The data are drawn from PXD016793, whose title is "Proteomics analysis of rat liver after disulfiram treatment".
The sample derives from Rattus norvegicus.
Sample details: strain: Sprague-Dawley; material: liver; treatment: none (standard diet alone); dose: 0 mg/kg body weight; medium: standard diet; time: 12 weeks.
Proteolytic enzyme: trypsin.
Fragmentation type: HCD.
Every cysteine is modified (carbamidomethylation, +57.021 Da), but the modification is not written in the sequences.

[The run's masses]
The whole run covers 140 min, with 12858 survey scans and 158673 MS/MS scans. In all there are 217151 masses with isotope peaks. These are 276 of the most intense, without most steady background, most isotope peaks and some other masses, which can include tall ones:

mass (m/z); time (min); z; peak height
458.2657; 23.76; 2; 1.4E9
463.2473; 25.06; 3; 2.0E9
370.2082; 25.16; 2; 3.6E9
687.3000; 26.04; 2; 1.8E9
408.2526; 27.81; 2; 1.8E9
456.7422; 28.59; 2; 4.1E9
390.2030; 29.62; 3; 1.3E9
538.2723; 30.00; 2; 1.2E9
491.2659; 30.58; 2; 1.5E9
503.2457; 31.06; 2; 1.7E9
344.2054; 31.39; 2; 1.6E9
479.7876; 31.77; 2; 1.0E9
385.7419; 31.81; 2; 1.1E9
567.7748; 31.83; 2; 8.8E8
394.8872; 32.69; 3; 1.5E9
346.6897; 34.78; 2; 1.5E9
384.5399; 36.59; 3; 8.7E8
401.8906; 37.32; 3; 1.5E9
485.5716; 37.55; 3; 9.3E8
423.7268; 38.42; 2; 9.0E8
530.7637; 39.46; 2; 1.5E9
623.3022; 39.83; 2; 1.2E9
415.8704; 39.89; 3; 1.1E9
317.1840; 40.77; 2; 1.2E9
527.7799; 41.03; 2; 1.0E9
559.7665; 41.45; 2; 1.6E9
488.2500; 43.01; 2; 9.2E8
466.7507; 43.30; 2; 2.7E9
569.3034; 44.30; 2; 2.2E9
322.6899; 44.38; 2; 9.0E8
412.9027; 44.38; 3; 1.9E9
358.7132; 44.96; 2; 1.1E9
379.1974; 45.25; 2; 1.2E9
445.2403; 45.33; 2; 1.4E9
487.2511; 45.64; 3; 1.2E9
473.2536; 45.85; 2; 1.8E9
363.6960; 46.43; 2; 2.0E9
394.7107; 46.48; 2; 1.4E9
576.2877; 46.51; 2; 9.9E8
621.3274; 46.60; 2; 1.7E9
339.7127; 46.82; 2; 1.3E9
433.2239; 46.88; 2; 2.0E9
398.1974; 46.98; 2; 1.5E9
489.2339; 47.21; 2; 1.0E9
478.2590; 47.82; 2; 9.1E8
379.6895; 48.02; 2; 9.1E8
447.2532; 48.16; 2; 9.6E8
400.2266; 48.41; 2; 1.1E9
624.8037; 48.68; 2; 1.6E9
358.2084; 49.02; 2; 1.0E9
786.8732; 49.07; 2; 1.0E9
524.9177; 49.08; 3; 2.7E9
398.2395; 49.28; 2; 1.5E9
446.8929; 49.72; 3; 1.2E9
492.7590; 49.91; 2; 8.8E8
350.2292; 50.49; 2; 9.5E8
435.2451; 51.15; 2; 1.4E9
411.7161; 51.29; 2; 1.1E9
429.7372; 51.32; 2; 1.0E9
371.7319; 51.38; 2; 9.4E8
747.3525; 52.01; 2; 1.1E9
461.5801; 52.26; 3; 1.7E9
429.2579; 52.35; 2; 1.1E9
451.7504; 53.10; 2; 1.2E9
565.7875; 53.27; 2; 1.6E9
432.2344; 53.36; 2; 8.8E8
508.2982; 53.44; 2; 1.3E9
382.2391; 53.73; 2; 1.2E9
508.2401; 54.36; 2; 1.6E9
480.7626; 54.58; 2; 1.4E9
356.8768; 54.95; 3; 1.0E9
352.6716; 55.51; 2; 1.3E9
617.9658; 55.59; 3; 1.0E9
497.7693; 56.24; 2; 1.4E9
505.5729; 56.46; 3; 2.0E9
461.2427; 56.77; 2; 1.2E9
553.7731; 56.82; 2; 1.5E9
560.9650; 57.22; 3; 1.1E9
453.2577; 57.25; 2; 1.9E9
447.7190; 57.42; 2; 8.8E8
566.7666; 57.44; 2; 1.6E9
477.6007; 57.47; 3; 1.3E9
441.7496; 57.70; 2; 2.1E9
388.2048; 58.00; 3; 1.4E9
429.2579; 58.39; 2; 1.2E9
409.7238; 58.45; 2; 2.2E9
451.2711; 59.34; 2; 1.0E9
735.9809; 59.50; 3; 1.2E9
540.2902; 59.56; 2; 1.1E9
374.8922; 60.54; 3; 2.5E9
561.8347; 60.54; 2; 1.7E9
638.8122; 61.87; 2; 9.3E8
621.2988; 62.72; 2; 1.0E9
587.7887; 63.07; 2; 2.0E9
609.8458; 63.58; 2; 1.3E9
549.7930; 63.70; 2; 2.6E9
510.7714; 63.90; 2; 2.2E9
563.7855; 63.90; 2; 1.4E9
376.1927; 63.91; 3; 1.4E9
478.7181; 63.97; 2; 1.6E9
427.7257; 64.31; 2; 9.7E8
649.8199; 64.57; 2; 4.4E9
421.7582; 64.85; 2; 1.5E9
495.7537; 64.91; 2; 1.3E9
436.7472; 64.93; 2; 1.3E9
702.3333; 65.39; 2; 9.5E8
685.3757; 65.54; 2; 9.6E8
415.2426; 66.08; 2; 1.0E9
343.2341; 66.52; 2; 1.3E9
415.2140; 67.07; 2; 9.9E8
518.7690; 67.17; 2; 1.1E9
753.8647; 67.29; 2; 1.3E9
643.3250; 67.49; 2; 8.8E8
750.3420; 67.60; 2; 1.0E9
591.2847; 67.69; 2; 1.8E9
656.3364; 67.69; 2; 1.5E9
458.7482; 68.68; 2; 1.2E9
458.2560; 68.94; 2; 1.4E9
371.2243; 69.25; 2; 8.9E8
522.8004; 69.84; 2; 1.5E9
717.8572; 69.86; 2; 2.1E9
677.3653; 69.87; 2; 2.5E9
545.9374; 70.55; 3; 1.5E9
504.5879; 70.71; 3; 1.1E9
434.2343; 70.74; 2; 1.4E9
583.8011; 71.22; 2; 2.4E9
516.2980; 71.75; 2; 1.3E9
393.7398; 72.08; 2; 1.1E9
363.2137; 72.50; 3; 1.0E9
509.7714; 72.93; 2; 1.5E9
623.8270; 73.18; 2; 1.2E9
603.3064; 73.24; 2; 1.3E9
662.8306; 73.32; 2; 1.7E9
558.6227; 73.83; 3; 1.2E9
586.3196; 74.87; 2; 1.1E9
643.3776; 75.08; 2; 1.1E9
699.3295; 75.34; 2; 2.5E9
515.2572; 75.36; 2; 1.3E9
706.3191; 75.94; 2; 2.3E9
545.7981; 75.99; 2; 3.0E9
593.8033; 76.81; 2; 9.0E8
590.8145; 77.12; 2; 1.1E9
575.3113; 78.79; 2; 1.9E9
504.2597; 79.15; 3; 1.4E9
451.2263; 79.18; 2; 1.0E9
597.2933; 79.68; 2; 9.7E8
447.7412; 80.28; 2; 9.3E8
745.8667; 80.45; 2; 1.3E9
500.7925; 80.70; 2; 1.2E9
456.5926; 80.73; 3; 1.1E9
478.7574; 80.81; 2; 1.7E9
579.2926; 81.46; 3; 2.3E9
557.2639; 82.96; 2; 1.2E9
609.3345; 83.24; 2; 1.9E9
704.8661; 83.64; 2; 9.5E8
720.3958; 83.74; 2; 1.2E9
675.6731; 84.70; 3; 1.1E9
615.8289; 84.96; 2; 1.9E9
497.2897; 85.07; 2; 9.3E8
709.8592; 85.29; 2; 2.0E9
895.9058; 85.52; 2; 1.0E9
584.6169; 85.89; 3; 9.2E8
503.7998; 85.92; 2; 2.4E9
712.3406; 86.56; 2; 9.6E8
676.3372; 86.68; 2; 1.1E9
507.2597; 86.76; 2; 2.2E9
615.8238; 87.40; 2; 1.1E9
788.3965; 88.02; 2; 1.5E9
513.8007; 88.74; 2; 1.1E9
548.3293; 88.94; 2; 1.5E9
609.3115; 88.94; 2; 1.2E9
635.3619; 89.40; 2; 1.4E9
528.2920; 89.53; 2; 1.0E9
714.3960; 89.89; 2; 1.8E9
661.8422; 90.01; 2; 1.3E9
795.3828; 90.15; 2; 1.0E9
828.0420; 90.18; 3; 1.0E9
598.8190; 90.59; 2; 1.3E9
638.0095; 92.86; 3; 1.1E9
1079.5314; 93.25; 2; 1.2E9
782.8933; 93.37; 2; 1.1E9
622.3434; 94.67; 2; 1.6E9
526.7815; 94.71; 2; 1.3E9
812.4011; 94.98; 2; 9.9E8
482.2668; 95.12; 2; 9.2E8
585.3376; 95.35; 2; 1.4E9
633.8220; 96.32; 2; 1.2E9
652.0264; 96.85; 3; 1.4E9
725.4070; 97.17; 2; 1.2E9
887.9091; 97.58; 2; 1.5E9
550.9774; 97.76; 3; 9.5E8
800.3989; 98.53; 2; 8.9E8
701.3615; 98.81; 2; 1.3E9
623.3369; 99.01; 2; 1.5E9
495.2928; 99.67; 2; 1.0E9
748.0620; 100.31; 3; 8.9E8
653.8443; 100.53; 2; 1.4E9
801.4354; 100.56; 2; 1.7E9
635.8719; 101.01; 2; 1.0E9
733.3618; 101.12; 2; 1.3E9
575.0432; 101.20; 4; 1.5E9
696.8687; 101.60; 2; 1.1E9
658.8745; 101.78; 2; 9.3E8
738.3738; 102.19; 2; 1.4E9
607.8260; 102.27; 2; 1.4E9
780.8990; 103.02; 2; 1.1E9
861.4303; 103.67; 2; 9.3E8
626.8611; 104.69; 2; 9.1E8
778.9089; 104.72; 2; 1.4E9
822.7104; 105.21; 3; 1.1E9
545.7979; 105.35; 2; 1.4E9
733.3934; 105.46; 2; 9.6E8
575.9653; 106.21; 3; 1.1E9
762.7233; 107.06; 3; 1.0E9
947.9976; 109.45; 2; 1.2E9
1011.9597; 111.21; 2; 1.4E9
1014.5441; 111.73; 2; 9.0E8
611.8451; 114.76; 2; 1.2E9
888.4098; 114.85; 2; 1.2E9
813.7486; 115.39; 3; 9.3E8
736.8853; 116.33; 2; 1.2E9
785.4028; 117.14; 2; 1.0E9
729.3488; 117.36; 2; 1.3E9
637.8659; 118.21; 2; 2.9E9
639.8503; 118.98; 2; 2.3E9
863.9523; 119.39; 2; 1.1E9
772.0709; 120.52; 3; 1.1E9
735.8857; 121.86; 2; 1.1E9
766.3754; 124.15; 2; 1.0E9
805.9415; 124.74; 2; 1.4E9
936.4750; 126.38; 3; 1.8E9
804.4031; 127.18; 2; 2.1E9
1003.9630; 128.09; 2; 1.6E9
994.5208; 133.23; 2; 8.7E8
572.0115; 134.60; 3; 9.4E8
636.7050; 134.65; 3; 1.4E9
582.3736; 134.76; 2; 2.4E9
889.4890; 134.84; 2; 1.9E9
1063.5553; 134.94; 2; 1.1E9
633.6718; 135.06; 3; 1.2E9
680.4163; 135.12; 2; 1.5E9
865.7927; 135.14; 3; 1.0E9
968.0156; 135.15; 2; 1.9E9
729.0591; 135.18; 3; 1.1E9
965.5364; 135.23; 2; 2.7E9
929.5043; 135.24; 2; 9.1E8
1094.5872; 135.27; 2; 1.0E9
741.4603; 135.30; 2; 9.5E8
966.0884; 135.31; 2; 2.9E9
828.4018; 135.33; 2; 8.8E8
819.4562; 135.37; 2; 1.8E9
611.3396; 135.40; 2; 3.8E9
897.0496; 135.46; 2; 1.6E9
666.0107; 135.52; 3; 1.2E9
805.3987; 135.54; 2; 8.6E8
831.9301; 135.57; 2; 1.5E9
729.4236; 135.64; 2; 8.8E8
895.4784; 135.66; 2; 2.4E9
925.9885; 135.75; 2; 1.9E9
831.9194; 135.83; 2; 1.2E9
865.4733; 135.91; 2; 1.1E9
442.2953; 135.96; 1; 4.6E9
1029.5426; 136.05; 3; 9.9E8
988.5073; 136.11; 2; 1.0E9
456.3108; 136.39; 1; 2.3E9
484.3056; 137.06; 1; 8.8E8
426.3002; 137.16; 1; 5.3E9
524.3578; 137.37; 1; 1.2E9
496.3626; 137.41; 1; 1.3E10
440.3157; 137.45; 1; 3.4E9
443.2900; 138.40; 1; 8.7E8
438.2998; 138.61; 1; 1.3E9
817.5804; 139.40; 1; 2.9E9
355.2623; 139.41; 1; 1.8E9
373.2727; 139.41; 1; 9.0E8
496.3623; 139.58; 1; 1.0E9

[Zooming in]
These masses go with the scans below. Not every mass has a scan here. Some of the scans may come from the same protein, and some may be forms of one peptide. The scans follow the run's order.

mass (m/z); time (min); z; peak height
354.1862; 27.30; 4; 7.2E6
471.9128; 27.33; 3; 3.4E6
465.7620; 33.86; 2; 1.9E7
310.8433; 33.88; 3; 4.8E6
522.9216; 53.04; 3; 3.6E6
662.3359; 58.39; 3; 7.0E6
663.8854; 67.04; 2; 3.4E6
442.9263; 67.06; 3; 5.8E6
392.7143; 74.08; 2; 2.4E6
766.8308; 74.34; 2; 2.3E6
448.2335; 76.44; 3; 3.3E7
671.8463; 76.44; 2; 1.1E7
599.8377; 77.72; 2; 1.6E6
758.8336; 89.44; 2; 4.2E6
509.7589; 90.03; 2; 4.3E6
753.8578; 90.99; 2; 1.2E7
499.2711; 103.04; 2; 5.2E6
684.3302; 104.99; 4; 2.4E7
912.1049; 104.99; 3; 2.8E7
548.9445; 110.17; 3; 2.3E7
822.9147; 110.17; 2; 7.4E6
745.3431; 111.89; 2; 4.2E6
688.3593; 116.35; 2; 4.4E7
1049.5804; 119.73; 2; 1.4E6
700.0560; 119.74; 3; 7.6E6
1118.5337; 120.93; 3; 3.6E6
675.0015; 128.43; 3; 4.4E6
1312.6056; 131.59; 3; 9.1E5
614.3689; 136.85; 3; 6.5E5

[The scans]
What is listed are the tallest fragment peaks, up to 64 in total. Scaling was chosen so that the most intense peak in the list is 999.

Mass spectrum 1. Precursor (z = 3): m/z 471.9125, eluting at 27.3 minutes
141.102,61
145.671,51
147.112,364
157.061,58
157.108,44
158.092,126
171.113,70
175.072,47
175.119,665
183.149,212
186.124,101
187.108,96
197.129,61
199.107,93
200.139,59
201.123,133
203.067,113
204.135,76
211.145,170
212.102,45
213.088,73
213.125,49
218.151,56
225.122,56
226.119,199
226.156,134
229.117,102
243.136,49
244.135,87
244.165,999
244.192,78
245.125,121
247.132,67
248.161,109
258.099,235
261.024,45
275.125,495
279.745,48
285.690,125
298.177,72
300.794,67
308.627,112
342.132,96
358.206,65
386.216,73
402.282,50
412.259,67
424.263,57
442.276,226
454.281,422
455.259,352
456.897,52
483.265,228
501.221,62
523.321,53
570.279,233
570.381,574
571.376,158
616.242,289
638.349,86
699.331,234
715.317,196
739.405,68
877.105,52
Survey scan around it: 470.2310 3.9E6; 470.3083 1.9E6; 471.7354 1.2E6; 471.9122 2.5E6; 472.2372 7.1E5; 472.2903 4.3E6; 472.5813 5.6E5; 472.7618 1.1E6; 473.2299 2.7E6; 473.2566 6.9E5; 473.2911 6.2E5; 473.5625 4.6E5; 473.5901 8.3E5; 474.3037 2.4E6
Assigned peaks: y1 (147.112), y3 (402.282), y5^2 (285.690), b2 (275.125), b4 (501.221), b5 (616.242), b5^2 (308.627), b6 (715.317), a2 (247.132), internal PED (342.132), internal PAVR (424.263)
Plausible peptides:
1) HHPEDVEPAVRK	0.99
Protein: Aldo-keto reductase family 1 member A1 (Akr1a1, P51635)

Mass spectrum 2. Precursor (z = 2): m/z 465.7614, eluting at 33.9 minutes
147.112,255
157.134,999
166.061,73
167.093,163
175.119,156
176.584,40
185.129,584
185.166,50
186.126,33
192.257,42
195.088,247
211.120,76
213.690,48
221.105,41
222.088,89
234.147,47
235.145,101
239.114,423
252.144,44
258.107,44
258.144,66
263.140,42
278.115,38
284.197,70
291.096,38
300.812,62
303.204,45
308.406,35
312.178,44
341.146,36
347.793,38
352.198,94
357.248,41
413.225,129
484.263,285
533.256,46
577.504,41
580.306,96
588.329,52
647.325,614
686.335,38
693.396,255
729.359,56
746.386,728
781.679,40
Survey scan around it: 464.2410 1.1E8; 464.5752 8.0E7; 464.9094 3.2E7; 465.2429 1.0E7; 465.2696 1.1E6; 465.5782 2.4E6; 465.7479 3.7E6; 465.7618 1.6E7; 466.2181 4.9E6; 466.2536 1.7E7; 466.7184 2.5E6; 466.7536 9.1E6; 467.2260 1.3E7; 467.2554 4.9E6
Assigned peaks: y1 (175.119), y2 (312.178), y3 (413.225), y4 (484.263), y5 (647.325), b2 (185.129), b3 (284.197), a2 (157.134), internal TH-28 (211.120), internal TH-18 (221.105), internal VY-28 (235.145), internal TH (239.114), internal VY (263.140)
Plausible peptides:
1) AIVYATHR	0.99
Protein: Proteasome subunit beta type-8 (Psmb8, P28064)

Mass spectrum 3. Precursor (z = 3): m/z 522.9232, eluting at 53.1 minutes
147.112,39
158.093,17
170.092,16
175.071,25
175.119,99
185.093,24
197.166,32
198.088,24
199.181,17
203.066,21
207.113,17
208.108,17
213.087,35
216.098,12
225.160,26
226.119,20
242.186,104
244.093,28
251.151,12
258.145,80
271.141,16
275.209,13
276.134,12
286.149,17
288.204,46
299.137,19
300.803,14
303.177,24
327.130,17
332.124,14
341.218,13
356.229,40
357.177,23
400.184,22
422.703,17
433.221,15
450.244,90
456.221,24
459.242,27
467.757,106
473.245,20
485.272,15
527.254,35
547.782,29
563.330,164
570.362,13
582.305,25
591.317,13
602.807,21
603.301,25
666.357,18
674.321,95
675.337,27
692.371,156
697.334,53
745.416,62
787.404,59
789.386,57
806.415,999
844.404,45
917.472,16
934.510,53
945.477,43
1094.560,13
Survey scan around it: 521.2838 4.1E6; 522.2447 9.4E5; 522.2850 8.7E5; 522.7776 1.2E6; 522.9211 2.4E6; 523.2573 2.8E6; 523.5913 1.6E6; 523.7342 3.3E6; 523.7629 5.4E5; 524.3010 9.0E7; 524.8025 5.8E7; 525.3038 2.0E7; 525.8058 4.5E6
Assigned peaks: y1 (175.119), y2 (288.204), y7 (745.416), y10 (1094.560), y10^2 (547.782), b3 (216.098), y1-17 (158.093), y11-18^2 (602.807), y11-17^2 (603.301), b3-18 (198.088), b4-18 (327.130)
Plausible peptides:
1) GGTEQPDHAGSLELR	0.90
Protein: Arf-GAP with Rho-GAP domain, ANK repeat and PH domain-containing protein 1 (Arap1, A0A8I6AQA1)

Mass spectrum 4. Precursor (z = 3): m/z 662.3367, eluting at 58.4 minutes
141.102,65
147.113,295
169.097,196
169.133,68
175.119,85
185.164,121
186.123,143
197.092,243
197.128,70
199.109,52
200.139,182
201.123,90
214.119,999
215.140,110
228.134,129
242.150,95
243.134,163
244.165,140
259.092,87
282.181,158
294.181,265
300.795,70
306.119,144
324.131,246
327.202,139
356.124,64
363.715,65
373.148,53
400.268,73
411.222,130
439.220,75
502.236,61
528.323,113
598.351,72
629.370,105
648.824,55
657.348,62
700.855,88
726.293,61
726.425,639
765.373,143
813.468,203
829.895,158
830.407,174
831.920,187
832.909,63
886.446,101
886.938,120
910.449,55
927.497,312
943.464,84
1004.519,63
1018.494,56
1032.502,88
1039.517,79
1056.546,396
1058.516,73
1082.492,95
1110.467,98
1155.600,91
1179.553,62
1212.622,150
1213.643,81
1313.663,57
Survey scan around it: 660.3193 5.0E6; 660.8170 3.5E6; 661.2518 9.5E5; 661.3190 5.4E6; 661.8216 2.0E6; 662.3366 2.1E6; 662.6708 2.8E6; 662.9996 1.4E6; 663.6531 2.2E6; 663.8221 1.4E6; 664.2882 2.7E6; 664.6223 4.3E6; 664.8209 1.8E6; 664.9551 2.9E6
Assigned peaks: y1 (147.113), y2 (244.165), y3 (400.268), y5 (528.323), y6 (629.370), y7 (726.425), y7^2 (363.715), y8 (813.468), y9 (927.497), y10 (1056.546), y11 (1155.600), y12 (1212.622), y13 (1313.663), y13^2 (657.348), y14^2 (700.855), y15^2 (765.373), y16^2 (829.895), y17^2 (886.446), y18^2 (943.464), b2 (214.119), b3 (327.202), b10 (1058.516), y10-17 (1039.517), y13-17^2 (648.824), b2-17 (197.092), b4-17 (439.220), a2 (186.123), internal PT (199.109), internal NL-28 (200.139), internal LE-28 (215.140), internal NL (228.134), internal LE (243.134), internal EE (259.092)
Plausible peptides:
1) VNLEESTGVENSPTGARPK	0.99
Protein: Sec1 family domain-containing protein 1 (Scfd1, Q62991)

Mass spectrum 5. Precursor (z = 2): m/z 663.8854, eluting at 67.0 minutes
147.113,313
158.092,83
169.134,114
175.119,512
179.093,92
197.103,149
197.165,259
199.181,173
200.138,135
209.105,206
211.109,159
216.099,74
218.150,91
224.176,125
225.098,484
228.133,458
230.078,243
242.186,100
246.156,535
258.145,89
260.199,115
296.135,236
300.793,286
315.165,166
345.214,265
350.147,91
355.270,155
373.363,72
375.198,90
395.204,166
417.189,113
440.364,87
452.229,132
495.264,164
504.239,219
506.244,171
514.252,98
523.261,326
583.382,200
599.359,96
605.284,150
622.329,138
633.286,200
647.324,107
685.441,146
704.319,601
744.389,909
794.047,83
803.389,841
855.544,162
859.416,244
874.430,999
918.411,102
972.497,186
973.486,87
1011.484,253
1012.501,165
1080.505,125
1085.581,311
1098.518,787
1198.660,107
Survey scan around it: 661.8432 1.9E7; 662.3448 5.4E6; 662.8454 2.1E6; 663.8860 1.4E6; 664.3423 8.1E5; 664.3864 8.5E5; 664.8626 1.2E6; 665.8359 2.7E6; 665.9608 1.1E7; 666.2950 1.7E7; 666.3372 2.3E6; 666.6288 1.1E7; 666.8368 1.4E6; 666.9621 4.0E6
Assigned peaks: y1 (147.113), y3 (345.214), y7 (744.389), y8 (859.416), y9 (972.497), y10 (1085.581), y11 (1198.660), b2 (242.186), b3 (355.270), b5 (583.382), y6-18^2 (315.165), b2-18 (224.176)
Plausible peptides:
1) KLLLDPSNTPTK	0.99
Protein: Ragulator complex protein LAMTOR1 (Lamtor1, Q6P791)

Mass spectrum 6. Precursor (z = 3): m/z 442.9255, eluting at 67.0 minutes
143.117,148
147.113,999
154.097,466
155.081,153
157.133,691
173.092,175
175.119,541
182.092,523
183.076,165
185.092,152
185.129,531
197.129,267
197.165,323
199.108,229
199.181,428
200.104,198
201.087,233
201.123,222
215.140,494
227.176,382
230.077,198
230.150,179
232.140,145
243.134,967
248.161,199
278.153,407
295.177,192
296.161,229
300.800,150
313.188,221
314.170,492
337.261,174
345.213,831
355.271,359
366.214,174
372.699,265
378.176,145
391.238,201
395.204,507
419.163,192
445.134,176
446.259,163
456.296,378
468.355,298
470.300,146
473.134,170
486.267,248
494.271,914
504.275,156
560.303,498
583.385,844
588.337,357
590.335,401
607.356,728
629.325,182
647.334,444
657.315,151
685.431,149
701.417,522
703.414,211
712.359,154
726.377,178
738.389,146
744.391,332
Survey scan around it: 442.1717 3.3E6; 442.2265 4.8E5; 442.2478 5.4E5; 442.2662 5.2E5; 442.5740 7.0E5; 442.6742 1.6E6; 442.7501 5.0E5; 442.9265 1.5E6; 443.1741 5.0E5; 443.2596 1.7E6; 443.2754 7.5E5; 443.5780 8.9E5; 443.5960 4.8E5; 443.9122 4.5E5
The same neutral mass as scan 5, at another charge and at about the same time. Shared peaks include that scan's b3, b5, y1, y3 and y7.
Assigned peaks: y1 (147.113), y2 (248.161), y3 (345.213), y4 (446.259), y5 (560.303), y6 (647.334), y7 (744.391), y7^2 (372.699), b3 (355.271), b4 (468.355), b5 (583.385), y2-18 (230.150), y6-18 (629.325), y7-18 (726.377), b3-18 (337.261)
Plausible peptides:
1) KLLLDPSNTPTK	0.99
Protein: Ragulator complex protein LAMTOR1 (Lamtor1, Q6P791)

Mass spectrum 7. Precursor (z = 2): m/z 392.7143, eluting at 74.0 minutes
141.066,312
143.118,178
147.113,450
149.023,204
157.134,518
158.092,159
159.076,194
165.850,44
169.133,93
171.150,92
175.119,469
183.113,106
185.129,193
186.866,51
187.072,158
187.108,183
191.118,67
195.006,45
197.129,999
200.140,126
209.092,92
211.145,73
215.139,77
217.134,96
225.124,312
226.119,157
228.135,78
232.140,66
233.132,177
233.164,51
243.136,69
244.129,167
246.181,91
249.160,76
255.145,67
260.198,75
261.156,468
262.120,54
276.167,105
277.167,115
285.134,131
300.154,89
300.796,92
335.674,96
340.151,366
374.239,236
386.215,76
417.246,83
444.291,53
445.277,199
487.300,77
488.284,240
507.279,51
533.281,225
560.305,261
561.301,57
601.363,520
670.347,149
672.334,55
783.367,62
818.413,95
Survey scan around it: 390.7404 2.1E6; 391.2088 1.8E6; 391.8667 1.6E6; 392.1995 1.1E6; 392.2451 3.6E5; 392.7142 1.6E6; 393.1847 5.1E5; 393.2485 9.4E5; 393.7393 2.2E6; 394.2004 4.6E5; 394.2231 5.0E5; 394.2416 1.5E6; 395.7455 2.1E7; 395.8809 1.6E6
Assigned peaks: y1 (147.113), y2 (261.156), y3 (374.239), y4 (445.277), y5 (560.305), b2 (225.124), b3 (340.151), y2-17 (244.129), a2 (197.129), internal LDA (300.154)
Plausible peptides:
1) [-17.0265]-QLDALNK	0.75
2) anything else	0.25
Protein: Aldo-keto reductase family 1 member A1 (Akr1a1, P51635), if the peptide is right

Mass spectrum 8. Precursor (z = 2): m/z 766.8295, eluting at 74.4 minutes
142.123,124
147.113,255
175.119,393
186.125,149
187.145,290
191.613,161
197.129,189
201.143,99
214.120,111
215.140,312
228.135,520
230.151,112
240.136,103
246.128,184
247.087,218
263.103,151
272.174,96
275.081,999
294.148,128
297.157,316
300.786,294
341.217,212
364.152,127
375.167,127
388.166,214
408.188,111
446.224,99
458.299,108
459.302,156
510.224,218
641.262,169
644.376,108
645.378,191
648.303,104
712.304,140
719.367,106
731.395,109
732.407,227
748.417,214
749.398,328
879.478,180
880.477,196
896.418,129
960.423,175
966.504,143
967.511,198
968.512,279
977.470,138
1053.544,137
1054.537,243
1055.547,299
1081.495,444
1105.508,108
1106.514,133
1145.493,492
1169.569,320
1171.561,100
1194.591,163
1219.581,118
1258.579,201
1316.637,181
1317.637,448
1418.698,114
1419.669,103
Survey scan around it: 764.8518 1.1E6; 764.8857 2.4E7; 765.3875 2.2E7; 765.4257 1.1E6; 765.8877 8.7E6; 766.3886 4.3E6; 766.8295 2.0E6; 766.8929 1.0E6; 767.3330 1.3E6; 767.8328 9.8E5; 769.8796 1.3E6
Assigned peaks: y1 (147.113), y2 (294.148), y4 (510.224), y5 (641.262), y6 (712.304), y8 (960.423), y10 (1145.493), y11 (1258.579), b2 (275.081), b3 (388.166), y2-64 (230.151), y4-64 (446.224), y6-64 (648.303), y8-64 (896.418), y10-64 (1081.495), a2 (247.087)
Plausible peptides:
1) NCIGQTFAMSEM[+15.9949]K	0.99
Protein: Cytochrome P450 4F1 (Cyp4f1, P33274) (or a close relative)

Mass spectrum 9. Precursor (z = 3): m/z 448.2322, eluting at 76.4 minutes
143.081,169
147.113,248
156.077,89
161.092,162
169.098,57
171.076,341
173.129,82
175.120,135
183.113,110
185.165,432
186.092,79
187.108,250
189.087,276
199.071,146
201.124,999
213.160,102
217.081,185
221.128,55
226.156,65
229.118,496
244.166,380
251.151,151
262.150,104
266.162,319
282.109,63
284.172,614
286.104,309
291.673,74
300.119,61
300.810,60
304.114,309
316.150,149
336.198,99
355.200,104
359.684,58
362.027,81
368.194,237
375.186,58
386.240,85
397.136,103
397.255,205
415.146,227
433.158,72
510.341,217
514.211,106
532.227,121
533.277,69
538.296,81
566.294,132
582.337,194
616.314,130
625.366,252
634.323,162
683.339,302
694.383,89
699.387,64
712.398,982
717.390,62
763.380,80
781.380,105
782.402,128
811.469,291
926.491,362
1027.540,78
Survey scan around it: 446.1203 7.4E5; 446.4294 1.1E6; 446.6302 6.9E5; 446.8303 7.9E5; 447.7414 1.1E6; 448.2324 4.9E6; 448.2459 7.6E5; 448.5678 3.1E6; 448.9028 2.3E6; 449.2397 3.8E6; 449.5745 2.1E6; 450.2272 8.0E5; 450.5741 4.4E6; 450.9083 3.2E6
Assigned peaks: y1 (147.113), y2 (284.172), y3 (397.255), y4 (510.341), y5 (625.366), y6 (712.398), y7 (811.469), y8 (926.491), y9 (1027.540), b2 (229.118), b3 (316.150), b5 (532.227), y2-18 (266.162), y6-18 (694.383), b5-18 (514.211), a2 (201.124), internal ST-28 (161.092), internal VS-18 (169.098), internal ST-18 (171.076), internal VS (187.108), internal ST (189.087), internal ES-18 (199.071), internal ES (217.081), internal LH (251.151), internal STD-18 (286.104), internal STD (304.114), internal ESTD (433.158)
Plausible peptides:
1) VESTDVSDLLHK	0.99
Protein: Proteasome subunit beta type-8 (Psmb8, P28064)

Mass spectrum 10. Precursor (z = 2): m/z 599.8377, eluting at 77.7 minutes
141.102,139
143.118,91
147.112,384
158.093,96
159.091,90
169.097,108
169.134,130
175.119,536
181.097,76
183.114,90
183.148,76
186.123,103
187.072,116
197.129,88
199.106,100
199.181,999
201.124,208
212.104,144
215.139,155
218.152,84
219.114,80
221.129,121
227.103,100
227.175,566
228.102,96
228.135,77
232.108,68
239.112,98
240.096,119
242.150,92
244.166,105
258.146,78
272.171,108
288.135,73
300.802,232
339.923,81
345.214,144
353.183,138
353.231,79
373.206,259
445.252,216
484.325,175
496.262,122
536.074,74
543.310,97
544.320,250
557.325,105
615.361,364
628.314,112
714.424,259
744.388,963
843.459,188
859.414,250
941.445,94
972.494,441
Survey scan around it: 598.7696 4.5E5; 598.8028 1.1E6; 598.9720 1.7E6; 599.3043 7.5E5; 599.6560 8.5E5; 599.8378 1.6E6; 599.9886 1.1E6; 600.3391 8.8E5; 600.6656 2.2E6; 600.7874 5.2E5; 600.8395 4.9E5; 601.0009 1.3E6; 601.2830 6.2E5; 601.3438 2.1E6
Relative to scan 6, the neutral mass is about 128.09 Da lighter. Recurring here: scan 6's y1, y3 and y7. Moved by the same mass: scan 6's b3 to 227.175 (b2 here).
Assigned peaks: y1 (147.112), y3 (345.214), y7 (744.388), y8 (859.414), y9 (972.494), b2 (227.175), a2 (199.181)
Plausible peptides:
1) LLLDPSNTPTK	0.98
Protein: Ragulator complex protein LAMTOR1 (Lamtor1, Q6P791)

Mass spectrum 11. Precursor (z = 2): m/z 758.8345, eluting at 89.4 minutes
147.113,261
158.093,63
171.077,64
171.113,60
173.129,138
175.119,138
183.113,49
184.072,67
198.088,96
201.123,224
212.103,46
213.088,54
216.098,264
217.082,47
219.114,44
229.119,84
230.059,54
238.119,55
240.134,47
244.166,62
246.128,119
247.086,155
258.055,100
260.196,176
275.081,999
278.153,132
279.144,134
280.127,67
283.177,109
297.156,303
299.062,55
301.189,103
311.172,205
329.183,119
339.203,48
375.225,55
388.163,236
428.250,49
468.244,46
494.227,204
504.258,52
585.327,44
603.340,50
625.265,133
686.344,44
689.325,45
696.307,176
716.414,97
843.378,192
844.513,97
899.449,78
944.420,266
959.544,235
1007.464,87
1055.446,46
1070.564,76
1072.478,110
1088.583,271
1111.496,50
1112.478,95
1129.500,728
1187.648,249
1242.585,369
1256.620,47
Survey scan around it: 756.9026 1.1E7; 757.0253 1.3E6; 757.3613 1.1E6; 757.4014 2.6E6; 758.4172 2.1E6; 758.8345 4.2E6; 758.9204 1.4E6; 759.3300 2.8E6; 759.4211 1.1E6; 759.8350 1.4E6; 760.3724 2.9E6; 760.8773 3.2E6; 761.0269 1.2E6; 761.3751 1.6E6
Against scan 8, this peptide measures about 15.99 Da lighter. Shared peaks include that scan's b2, b3 and y1. Shifted by that mass: that scan's y2 to 278.153, y4 to 494.227, y5 to 625.265, y6 to 696.307, y8 to 944.420.
Assigned peaks: y1 (147.113), y2 (278.153), y4 (494.227), y5 (625.265), y6 (696.307), y7 (843.378), y8 (944.420), y9 (1072.478), y10 (1129.500), y11 (1242.585), b2 (275.081), b3 (388.163), y9-17 (1055.446), y10-18 (1111.496), y10-17 (1112.478), b2-17 (258.055), a2 (247.086), internal IG (171.113), internal SE (217.082), internal FA (219.114)
Plausible peptides:
1) NCIGQTFAMSEMK	0.99
Protein: Cytochrome P450 4F1 (Cyp4f1, P33274) (or a close relative)

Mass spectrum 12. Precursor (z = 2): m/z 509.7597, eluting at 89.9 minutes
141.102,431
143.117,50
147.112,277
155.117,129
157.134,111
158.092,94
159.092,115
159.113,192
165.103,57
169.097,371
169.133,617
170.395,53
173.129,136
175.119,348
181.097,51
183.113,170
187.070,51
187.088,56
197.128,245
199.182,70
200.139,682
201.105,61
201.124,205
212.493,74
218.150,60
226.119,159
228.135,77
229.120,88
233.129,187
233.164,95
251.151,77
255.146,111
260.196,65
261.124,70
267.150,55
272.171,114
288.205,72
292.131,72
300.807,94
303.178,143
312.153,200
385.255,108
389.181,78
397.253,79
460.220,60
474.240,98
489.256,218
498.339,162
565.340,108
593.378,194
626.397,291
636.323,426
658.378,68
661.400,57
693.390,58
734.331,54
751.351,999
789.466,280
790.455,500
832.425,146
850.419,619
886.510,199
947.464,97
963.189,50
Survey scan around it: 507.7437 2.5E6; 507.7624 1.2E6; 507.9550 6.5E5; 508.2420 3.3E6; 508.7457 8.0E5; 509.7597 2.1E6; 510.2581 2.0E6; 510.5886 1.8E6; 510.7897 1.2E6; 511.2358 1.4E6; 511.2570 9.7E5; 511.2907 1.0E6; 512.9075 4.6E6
Assigned peaks: y1 (175.119), y3 (303.178), y4 (489.256), y5 (636.323), y6 (751.351), y7 (850.419), y8 (947.464), y8^2 (474.240), b2 (169.097), y1-17 (158.092), y6-17 (734.331), a2 (141.102), internal PVD (312.153), imm(W) (159.092)
Plausible peptides:
1) APVDFWGAR	0.99
Protein: Ectonucleoside triphosphate diphosphohydrolase 8 (Entpd8, Q5DRK1)

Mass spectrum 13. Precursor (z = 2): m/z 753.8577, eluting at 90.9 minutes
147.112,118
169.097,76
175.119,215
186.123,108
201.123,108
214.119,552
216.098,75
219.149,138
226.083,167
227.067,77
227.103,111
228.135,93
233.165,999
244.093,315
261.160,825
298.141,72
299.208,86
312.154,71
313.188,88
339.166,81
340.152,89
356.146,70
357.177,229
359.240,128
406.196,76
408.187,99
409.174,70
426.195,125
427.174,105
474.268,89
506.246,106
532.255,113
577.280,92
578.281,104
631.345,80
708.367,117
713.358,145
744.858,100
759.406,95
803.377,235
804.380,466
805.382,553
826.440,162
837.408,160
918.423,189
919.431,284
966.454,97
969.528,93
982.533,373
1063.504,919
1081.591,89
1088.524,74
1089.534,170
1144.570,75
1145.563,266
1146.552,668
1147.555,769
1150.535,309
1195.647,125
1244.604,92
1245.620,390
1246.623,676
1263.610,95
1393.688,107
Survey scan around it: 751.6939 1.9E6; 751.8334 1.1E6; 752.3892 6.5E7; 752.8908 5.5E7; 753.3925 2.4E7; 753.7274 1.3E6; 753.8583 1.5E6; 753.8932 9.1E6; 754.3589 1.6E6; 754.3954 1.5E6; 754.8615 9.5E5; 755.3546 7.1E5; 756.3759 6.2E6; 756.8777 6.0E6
Assigned peaks: y1 (175.119), y3 (359.240), y4 (474.268), y6 (708.367), y7 (837.408), y8 (966.454), y9 (1063.504), y9^2 (532.255), y10 (1150.535), y11 (1263.610), b2 (244.093), b3 (357.177), y11-18 (1245.620), b2-18 (226.083), b2-17 (227.067), b3-18 (339.166), b3-17 (340.152), b4-18 (426.195), a2 (216.098), precursor-18^2 (744.858), internal PEE (356.146)
Plausible peptides:
1) QDLSPEEAYDLAR	0.99
Protein: Proteasome subunit beta type-8 (Psmb8, P28064)

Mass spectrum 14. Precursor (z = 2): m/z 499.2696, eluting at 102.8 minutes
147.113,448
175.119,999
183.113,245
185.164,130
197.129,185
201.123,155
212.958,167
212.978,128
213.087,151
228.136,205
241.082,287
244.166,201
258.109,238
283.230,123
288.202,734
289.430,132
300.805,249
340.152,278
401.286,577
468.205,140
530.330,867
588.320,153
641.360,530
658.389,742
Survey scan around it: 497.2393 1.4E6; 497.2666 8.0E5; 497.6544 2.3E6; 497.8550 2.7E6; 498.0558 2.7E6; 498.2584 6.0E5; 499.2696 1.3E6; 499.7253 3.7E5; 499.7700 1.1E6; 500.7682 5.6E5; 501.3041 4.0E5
Assigned peaks: y1 (175.119), y2 (288.202), y3 (401.286), y4 (530.330), y5 (658.389), b2 (241.082), b3 (340.152), b4 (468.205), y5-17 (641.360), a2 (213.087), internal VQ (228.136), internal QE (258.109)
Plausible peptides:
1) [-17.0265]-QEVQELLR	0.99
Protein: Cytochrome P450 4F1 (Cyp4f1, P33274)

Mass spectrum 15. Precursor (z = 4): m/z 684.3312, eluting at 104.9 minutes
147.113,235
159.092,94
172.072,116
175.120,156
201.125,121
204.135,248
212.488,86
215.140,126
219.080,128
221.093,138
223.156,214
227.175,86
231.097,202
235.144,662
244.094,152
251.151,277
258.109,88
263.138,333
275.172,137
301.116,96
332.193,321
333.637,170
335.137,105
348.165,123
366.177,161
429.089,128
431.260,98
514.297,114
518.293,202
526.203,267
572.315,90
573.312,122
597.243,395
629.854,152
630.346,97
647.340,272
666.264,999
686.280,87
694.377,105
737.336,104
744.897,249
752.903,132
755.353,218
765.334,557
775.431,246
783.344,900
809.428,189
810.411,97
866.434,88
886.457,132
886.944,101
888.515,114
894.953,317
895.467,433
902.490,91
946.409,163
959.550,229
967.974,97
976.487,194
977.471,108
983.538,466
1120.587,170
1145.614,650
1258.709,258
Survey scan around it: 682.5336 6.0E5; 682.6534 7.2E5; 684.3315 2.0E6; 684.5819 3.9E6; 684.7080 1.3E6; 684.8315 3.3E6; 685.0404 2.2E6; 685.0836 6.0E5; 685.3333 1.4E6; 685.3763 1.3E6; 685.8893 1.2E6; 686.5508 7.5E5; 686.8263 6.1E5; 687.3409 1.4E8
Assigned peaks: y1 (147.113), y2 (204.135), y3 (275.172), y4 (332.193), y5 (431.260), y6 (518.293), y7 (647.340), y8 (775.431), y9 (888.515), y10 (959.550), y12 (1145.614), y12^2 (573.312), y13 (1258.709), y13^2 (629.854), y14^2 (694.377), y15^2 (744.897), y16^2 (809.428), y17^2 (866.434), y18^2 (894.953), y19^2 (976.487), b2 (251.151), b3 (366.177), b4 (526.203), b5 (597.243), b7 (783.344), b8 (946.409), y19-17^2 (967.974), b3-18 (348.165), b6-18 (666.264), b6-18^2 (333.637), b7-18 (765.334), a2 (223.156), a7 (755.353), internal GN (172.072), internal YG (221.093), internal ET (231.097), internal VY-28 (235.144), internal NE (244.094), internal GEA (258.109), internal VY (263.138), internal GNE (301.116), internal YGN (335.137)
Plausible peptides:
1) HIDCASVYGNETEIGEALKESVGAGK	0.99
Protein: Aldo-keto reductase family 1 member A1 (Akr1a1, P51635)

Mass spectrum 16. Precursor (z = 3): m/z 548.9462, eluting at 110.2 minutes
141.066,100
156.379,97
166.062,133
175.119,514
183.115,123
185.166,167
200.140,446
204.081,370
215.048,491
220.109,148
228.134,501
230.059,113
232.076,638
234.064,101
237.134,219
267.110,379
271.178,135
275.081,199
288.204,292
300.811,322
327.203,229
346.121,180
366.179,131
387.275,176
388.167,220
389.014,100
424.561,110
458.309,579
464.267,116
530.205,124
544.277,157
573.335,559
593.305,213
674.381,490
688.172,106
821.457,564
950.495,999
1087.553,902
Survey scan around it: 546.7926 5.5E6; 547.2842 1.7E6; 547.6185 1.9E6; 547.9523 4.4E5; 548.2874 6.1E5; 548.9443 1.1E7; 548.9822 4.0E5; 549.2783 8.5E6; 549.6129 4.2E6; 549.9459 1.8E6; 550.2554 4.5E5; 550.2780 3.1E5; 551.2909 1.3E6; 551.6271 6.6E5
Assigned peaks: y1 (175.119), y2 (288.204), y3 (387.275), y4 (458.309), y5 (573.335), y6 (674.381), y7 (821.457), y8 (950.495), y9 (1087.553), y9^2 (544.277), b2 (232.076), b3 (346.121), y2-17 (271.178), a2 (204.081), internal NL-28 (200.140), internal NL (228.134), internal VH (237.134), internal HE (267.110), internal CN (275.081), internal NLV (327.203), internal VHE (366.179), internal CNL (388.167)
Plausible peptides:
1) ACNLVHEFTDAVIR	0.99
Protein: Cytochrome P450 4F1 (Cyp4f1, P33274)

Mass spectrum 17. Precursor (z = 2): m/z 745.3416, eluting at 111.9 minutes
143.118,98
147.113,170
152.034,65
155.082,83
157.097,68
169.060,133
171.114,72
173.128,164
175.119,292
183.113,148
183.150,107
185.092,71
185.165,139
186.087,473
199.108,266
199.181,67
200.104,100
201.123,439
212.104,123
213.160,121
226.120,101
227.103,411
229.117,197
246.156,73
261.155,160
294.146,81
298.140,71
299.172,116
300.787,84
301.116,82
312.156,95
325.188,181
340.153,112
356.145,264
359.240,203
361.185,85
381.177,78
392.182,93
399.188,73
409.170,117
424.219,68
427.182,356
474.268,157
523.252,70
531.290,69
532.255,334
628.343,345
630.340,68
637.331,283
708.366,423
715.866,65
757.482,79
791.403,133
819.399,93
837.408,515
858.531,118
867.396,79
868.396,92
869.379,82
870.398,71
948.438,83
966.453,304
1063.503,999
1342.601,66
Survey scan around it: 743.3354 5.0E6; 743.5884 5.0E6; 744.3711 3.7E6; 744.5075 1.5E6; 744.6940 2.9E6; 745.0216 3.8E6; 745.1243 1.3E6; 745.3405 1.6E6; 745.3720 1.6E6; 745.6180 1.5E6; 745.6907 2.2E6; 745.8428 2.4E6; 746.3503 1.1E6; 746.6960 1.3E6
Compared with scan 13, the neutral mass is about 17.03 Da lighter. Shared peaks include that scan's y1, y3, y4, y6, y7, y8, y9 and y9^2. Moved by the same mass: scan 13's b3 to 340.153.
Assigned peaks: y1 (175.119), y2 (246.156), y3 (359.240), y4 (474.268), y5 (637.331), y6 (708.366), y7 (837.408), y8 (966.453), y9 (1063.503), y9^2 (532.255), b3 (340.153), b4 (427.182), y7-18 (819.399), y8-18 (948.438), y9-18^2 (523.252), b4-18 (409.170), a3 (312.156), a4 (399.188), internal SP-28 (157.097), internal LS-28 (173.128), internal LS-18 (183.113), internal SP (185.092), internal PE-28 (199.108), internal LS (201.123), internal PE (227.103), internal DL (229.117), internal PEE (356.145), internal YDL (392.182)
Plausible peptides:
1) [-17.0265]-QDLSPEEAYDLAR	0.99
Protein: Proteasome subunit beta type-8 (Psmb8, P28064)

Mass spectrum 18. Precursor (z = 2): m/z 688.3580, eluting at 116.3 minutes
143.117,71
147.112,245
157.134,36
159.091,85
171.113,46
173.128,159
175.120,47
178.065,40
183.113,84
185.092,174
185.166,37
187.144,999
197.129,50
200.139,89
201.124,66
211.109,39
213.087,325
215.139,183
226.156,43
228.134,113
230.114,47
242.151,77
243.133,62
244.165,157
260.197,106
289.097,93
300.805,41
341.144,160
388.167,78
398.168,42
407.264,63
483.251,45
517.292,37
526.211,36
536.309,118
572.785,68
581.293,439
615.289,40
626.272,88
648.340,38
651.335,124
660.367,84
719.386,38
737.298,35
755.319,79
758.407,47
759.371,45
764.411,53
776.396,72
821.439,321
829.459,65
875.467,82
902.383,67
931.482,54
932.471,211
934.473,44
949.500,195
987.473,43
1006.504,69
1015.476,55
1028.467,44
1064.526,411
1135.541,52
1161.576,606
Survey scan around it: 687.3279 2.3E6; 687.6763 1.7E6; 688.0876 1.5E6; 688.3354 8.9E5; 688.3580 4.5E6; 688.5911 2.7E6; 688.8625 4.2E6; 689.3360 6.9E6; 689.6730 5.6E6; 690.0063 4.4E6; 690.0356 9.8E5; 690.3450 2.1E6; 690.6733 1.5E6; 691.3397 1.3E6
Assigned peaks: y1 (147.112), y2 (260.197), y3 (407.264), y4 (536.309), y5 (651.335), y6 (764.411), y7 (821.439), y8 (949.500), y9 (1064.526), y10 (1161.576), y10^2 (581.293), b2 (215.139), y8-18 (931.482), y8-17 (932.471), y10-17^2 (572.785), b2-18 (197.129), a2 (187.144), internal GL-28 (143.117), internal GL (171.113), internal PD-28 (185.092), internal PD (213.087), internal PDQ (341.144), internal PDQG (398.168)
Plausible peptides:
1) TLPDQGLDEFLK	0.99
Protein: Cytochrome P450 4F1 (Cyp4f1, P33274)

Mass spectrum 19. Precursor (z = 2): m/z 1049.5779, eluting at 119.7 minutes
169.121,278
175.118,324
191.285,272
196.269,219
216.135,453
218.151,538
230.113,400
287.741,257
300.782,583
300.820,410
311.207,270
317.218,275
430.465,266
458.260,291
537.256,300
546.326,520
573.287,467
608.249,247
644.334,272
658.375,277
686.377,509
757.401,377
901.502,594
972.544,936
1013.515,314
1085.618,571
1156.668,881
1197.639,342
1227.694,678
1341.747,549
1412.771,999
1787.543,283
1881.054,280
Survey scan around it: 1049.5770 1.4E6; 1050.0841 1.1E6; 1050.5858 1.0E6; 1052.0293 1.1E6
Assigned peaks: y2 (218.151), y3 (317.218), y5 (546.326), y9 (901.502), y10 (972.544), y11 (1085.618), y12 (1156.668), y13 (1227.694), y14 (1341.747), y15 (1412.771), b2 (216.135), b4 (458.260), b5 (573.287), b6 (686.377), b7 (757.401), b10 (1013.515), b12 (1197.639), b3-18 (311.207), a6 (658.375), internal TQ (230.113)
Plausible peptides:
1) SKLEDIANAALAANAVTQVAK	0.99
Protein: Sec1 family domain-containing protein 1 (Scfd1, Q62991)

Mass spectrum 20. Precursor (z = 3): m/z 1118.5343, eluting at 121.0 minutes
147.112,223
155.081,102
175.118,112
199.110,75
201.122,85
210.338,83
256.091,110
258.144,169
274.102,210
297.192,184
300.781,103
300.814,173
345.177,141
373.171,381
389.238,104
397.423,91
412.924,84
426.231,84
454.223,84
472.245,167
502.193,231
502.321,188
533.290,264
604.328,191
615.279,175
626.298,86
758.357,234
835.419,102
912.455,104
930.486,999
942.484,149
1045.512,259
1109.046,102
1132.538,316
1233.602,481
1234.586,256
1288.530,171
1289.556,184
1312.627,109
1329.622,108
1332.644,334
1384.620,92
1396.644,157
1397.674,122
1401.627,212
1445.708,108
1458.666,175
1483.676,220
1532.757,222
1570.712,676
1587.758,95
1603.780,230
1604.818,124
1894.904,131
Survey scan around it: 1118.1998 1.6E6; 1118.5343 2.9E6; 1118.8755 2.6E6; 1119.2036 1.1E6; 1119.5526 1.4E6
Assigned peaks: y1 (147.112), y5 (533.290), y6 (604.328), y9 (930.486), y10 (1045.512), y11 (1132.538), y12 (1233.602), y13 (1396.644), y14 (1483.676), y15 (1570.712), y19 (1894.904), y27^2 (1397.674), b3 (274.102), b4 (373.171), b5 (472.245), b8 (758.357), b10 (942.484), b13 (1329.622), b14 (1458.666), y5-18^2 (258.144), b3-18 (256.091), b5-18 (454.223), b13-17 (1312.627), a4 (345.177), internal GP (155.081), internal IS (201.122)
Plausible peptides:
1) DTGVVSQALACQVEGPGISSYTSDPTQAGESLK with an M+1 precursor	0.98
Protein: Ectonucleoside triphosphate diphosphohydrolase 8 (Entpd8, Q5DRK1)

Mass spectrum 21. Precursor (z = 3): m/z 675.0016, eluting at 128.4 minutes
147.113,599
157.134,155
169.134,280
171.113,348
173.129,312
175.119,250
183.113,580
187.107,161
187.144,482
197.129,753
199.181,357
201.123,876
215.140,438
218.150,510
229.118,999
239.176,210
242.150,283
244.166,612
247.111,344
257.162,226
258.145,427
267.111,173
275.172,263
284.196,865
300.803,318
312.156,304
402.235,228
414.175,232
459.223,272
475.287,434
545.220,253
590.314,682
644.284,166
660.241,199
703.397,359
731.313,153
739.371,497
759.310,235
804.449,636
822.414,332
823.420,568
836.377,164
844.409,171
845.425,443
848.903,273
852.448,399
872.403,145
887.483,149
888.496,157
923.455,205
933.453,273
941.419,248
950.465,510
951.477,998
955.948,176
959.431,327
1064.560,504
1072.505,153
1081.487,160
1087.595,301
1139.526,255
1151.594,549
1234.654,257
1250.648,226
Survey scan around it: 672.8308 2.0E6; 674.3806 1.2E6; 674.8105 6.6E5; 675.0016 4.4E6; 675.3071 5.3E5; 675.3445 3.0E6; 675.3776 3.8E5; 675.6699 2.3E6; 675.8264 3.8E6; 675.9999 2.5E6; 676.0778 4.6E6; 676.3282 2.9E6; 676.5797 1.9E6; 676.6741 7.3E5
Assigned peaks: y1 (147.113), y2 (275.172), y4 (475.287), y5 (590.314), y6 (703.397), y7 (804.449), y8 (951.477), y9 (1064.560), y10 (1151.594), y11 (1250.648), b2 (229.118), b7 (872.403), b8 (959.431), b9 (1072.505), y2-18 (257.162), y2-17 (258.145), y8-64 (887.483), y8-18 (933.453), y10-64 (1087.595), y14-18^2 (823.420), b8-18 (941.419), a2 (201.123), internal FEH (414.175), internal MFEH (545.220)
Plausible peptides:
1) LDMFEHVSLM[+15.9949]TLDSLQK	0.99
Protein: Cytochrome P450 4F1 (Cyp4f1, P33274)

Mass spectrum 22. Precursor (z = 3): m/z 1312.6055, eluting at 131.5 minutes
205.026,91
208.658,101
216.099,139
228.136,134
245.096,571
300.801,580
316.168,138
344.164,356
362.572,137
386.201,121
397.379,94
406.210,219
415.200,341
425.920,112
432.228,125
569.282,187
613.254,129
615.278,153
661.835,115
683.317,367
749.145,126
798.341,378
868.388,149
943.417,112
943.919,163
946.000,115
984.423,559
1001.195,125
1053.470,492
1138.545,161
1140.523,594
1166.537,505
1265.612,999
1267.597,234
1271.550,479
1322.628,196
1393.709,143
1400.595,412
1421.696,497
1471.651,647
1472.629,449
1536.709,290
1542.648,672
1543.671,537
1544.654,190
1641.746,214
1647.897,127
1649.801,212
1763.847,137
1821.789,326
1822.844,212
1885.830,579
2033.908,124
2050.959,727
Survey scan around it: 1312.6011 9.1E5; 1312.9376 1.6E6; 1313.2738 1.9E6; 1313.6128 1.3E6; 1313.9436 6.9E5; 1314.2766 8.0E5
Assigned peaks: y3 (406.210), y4 (569.282), y5 (683.317), y6 (798.341), y7 (984.423), y9 (1140.523), y10 (1271.550), y11 (1400.595), y12 (1471.651), y13 (1542.648), y14 (1641.746), y16 (1885.830), y16^2 (943.417), b2 (228.136), b8 (868.388), b10 (1053.470), b11 (1166.537), b12 (1265.612), b13 (1322.628), b14 (1421.696), b15 (1536.709), b16 (1649.801), b17 (1763.847), b20 (2050.959), b20-17 (2033.908), a11 (1138.545), a14 (1393.709), internal NT (216.099), internal PM[+15.9949] (245.096), internal PM[+15.9949]V (344.164), internal SGQL (386.201), internal PM[+15.9949]VA (415.200), internal PM[+15.9949]VAAE (615.278), y16^2 isotope (943.919)
Plausible peptides:
1) VQAEHSESGQLVGVDLNTGEPM[+15.9949]VAAEMGVWDNYCVK	0.99
Protein: T-complex protein 1 subunit zeta (Cct6a, F7ELS2)

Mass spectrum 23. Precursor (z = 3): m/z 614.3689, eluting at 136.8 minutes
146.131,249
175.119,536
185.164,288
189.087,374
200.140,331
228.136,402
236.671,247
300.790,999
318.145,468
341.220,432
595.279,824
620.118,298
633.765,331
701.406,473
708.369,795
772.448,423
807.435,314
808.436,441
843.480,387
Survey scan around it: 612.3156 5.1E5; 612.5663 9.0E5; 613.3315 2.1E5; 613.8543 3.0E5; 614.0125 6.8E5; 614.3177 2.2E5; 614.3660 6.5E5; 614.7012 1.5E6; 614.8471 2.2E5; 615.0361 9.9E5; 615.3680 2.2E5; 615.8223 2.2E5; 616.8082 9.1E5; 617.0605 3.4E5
Assigned peaks: y1 (175.119), y6 (701.406), y7 (772.448), y8 (843.480), b2 (228.136), b3 (341.220), a2 (200.140)
Plausible peptides:
1) NLILNLGLFAAGVWLAR	0.90
Protein: RCG43475 (Tomm6, A6JII8)

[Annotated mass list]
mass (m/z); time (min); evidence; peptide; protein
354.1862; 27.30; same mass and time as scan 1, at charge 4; HHPEDVEPAVRK; Akr1a1
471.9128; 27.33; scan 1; HHPEDVEPAVRK; Akr1a1
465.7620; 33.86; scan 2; AIVYATHR; Psmb8
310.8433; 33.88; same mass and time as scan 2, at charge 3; AIVYATHR; Psmb8
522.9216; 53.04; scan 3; GGTEQPDHAGSLELR; Arap1
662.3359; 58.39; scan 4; VNLEESTGVENSPTGARPK; Scfd1
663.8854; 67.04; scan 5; KLLLDPSNTPTK; Lamtor1
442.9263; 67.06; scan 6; KLLLDPSNTPTK; Lamtor1
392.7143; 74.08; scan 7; [-17.0265]-QLDALNK (uncertain); Akr1a1, if the peptide is right
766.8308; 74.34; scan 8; NCIGQTFAMSEM[+15.9949]K; Cyp4f1 (or a close relative)
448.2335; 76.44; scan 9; VESTDVSDLLHK; Psmb8
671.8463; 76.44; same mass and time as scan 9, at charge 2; VESTDVSDLLHK; Psmb8
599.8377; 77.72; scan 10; LLLDPSNTPTK; Lamtor1
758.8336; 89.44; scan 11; NCIGQTFAMSEMK; Cyp4f1 (or a close relative)
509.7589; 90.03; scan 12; APVDFWGAR; Entpd8
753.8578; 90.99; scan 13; QDLSPEEAYDLAR; Psmb8
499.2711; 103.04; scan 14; [-17.0265]-QEVQELLR; Cyp4f1
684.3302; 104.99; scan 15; HIDCASVYGNETEIGEALKESVGAGK; Akr1a1
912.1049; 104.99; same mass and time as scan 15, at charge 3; HIDCASVYGNETEIGEALKESVGAGK; Akr1a1
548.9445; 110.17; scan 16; ACNLVHEFTDAVIR; Cyp4f1
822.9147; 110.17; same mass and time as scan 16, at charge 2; ACNLVHEFTDAVIR; Cyp4f1
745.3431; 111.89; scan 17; [-17.0265]-QDLSPEEAYDLAR; Psmb8
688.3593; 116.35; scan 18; TLPDQGLDEFLK; Cyp4f1
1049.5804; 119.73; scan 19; SKLEDIANAALAANAVTQVAK; Scfd1
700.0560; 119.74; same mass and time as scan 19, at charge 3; SKLEDIANAALAANAVTQVAK; Scfd1
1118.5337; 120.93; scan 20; DTGVVSQALACQVEGPGISSYTSDPTQAGESLK with an M+1 precursor; Entpd8
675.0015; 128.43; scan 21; LDMFEHVSLM[+15.9949]TLDSLQK; Cyp4f1
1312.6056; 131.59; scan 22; VQAEHSESGQLVGVDLNTGEPM[+15.9949]VAAEMGVWDNYCVK; Cct6a
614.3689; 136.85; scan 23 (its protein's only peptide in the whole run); NLILNLGLFAAGVWLAR; Tomm6 (rests on one peptide)

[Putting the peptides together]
- Scans 1 and 15: 2 peptides of Aldo-keto reductase family 1 member A1 (Akr1a1, P51635). These scans cover residues 43-68 and 86-97 of its 325 residues. Scan 7 may belong here too.
- Scans 2, 9, 13 and 17: 3 peptides of Proteasome subunit beta type-8 (Psmb8, P28064). These scans cover residues 217-229, 231-238 and 259-270 of its 276 residues.
- Scans 4 and 19: 2 peptides of Sec1 family domain-containing protein 1 (Scfd1, Q62991). These scans cover residues 120-140 and 287-305 of its 637 residues.
- Scans 5, 6 and 10: 2 peptides of Ragulator complex protein LAMTOR1 (Lamtor1, Q6P791). These scans cover residues 20-31 of its 161 residues.
- Scans 8, 11, 14, 16, 18 and 21: 5 peptides of Cytochrome P450 4F1 (Cyp4f1, P33274). These scans cover residues 189-205, 259-272, 277-288, 356-363 and 467-479 of its 524 residues. 1 of the peptides could also come from a close relative.
- Scans 12 and 20: 2 peptides of Ectonucleoside triphosphate diphosphohydrolase 8 (Entpd8, Q5DRK1). These scans cover residues 68-100 and 153-161 of its 494 residues.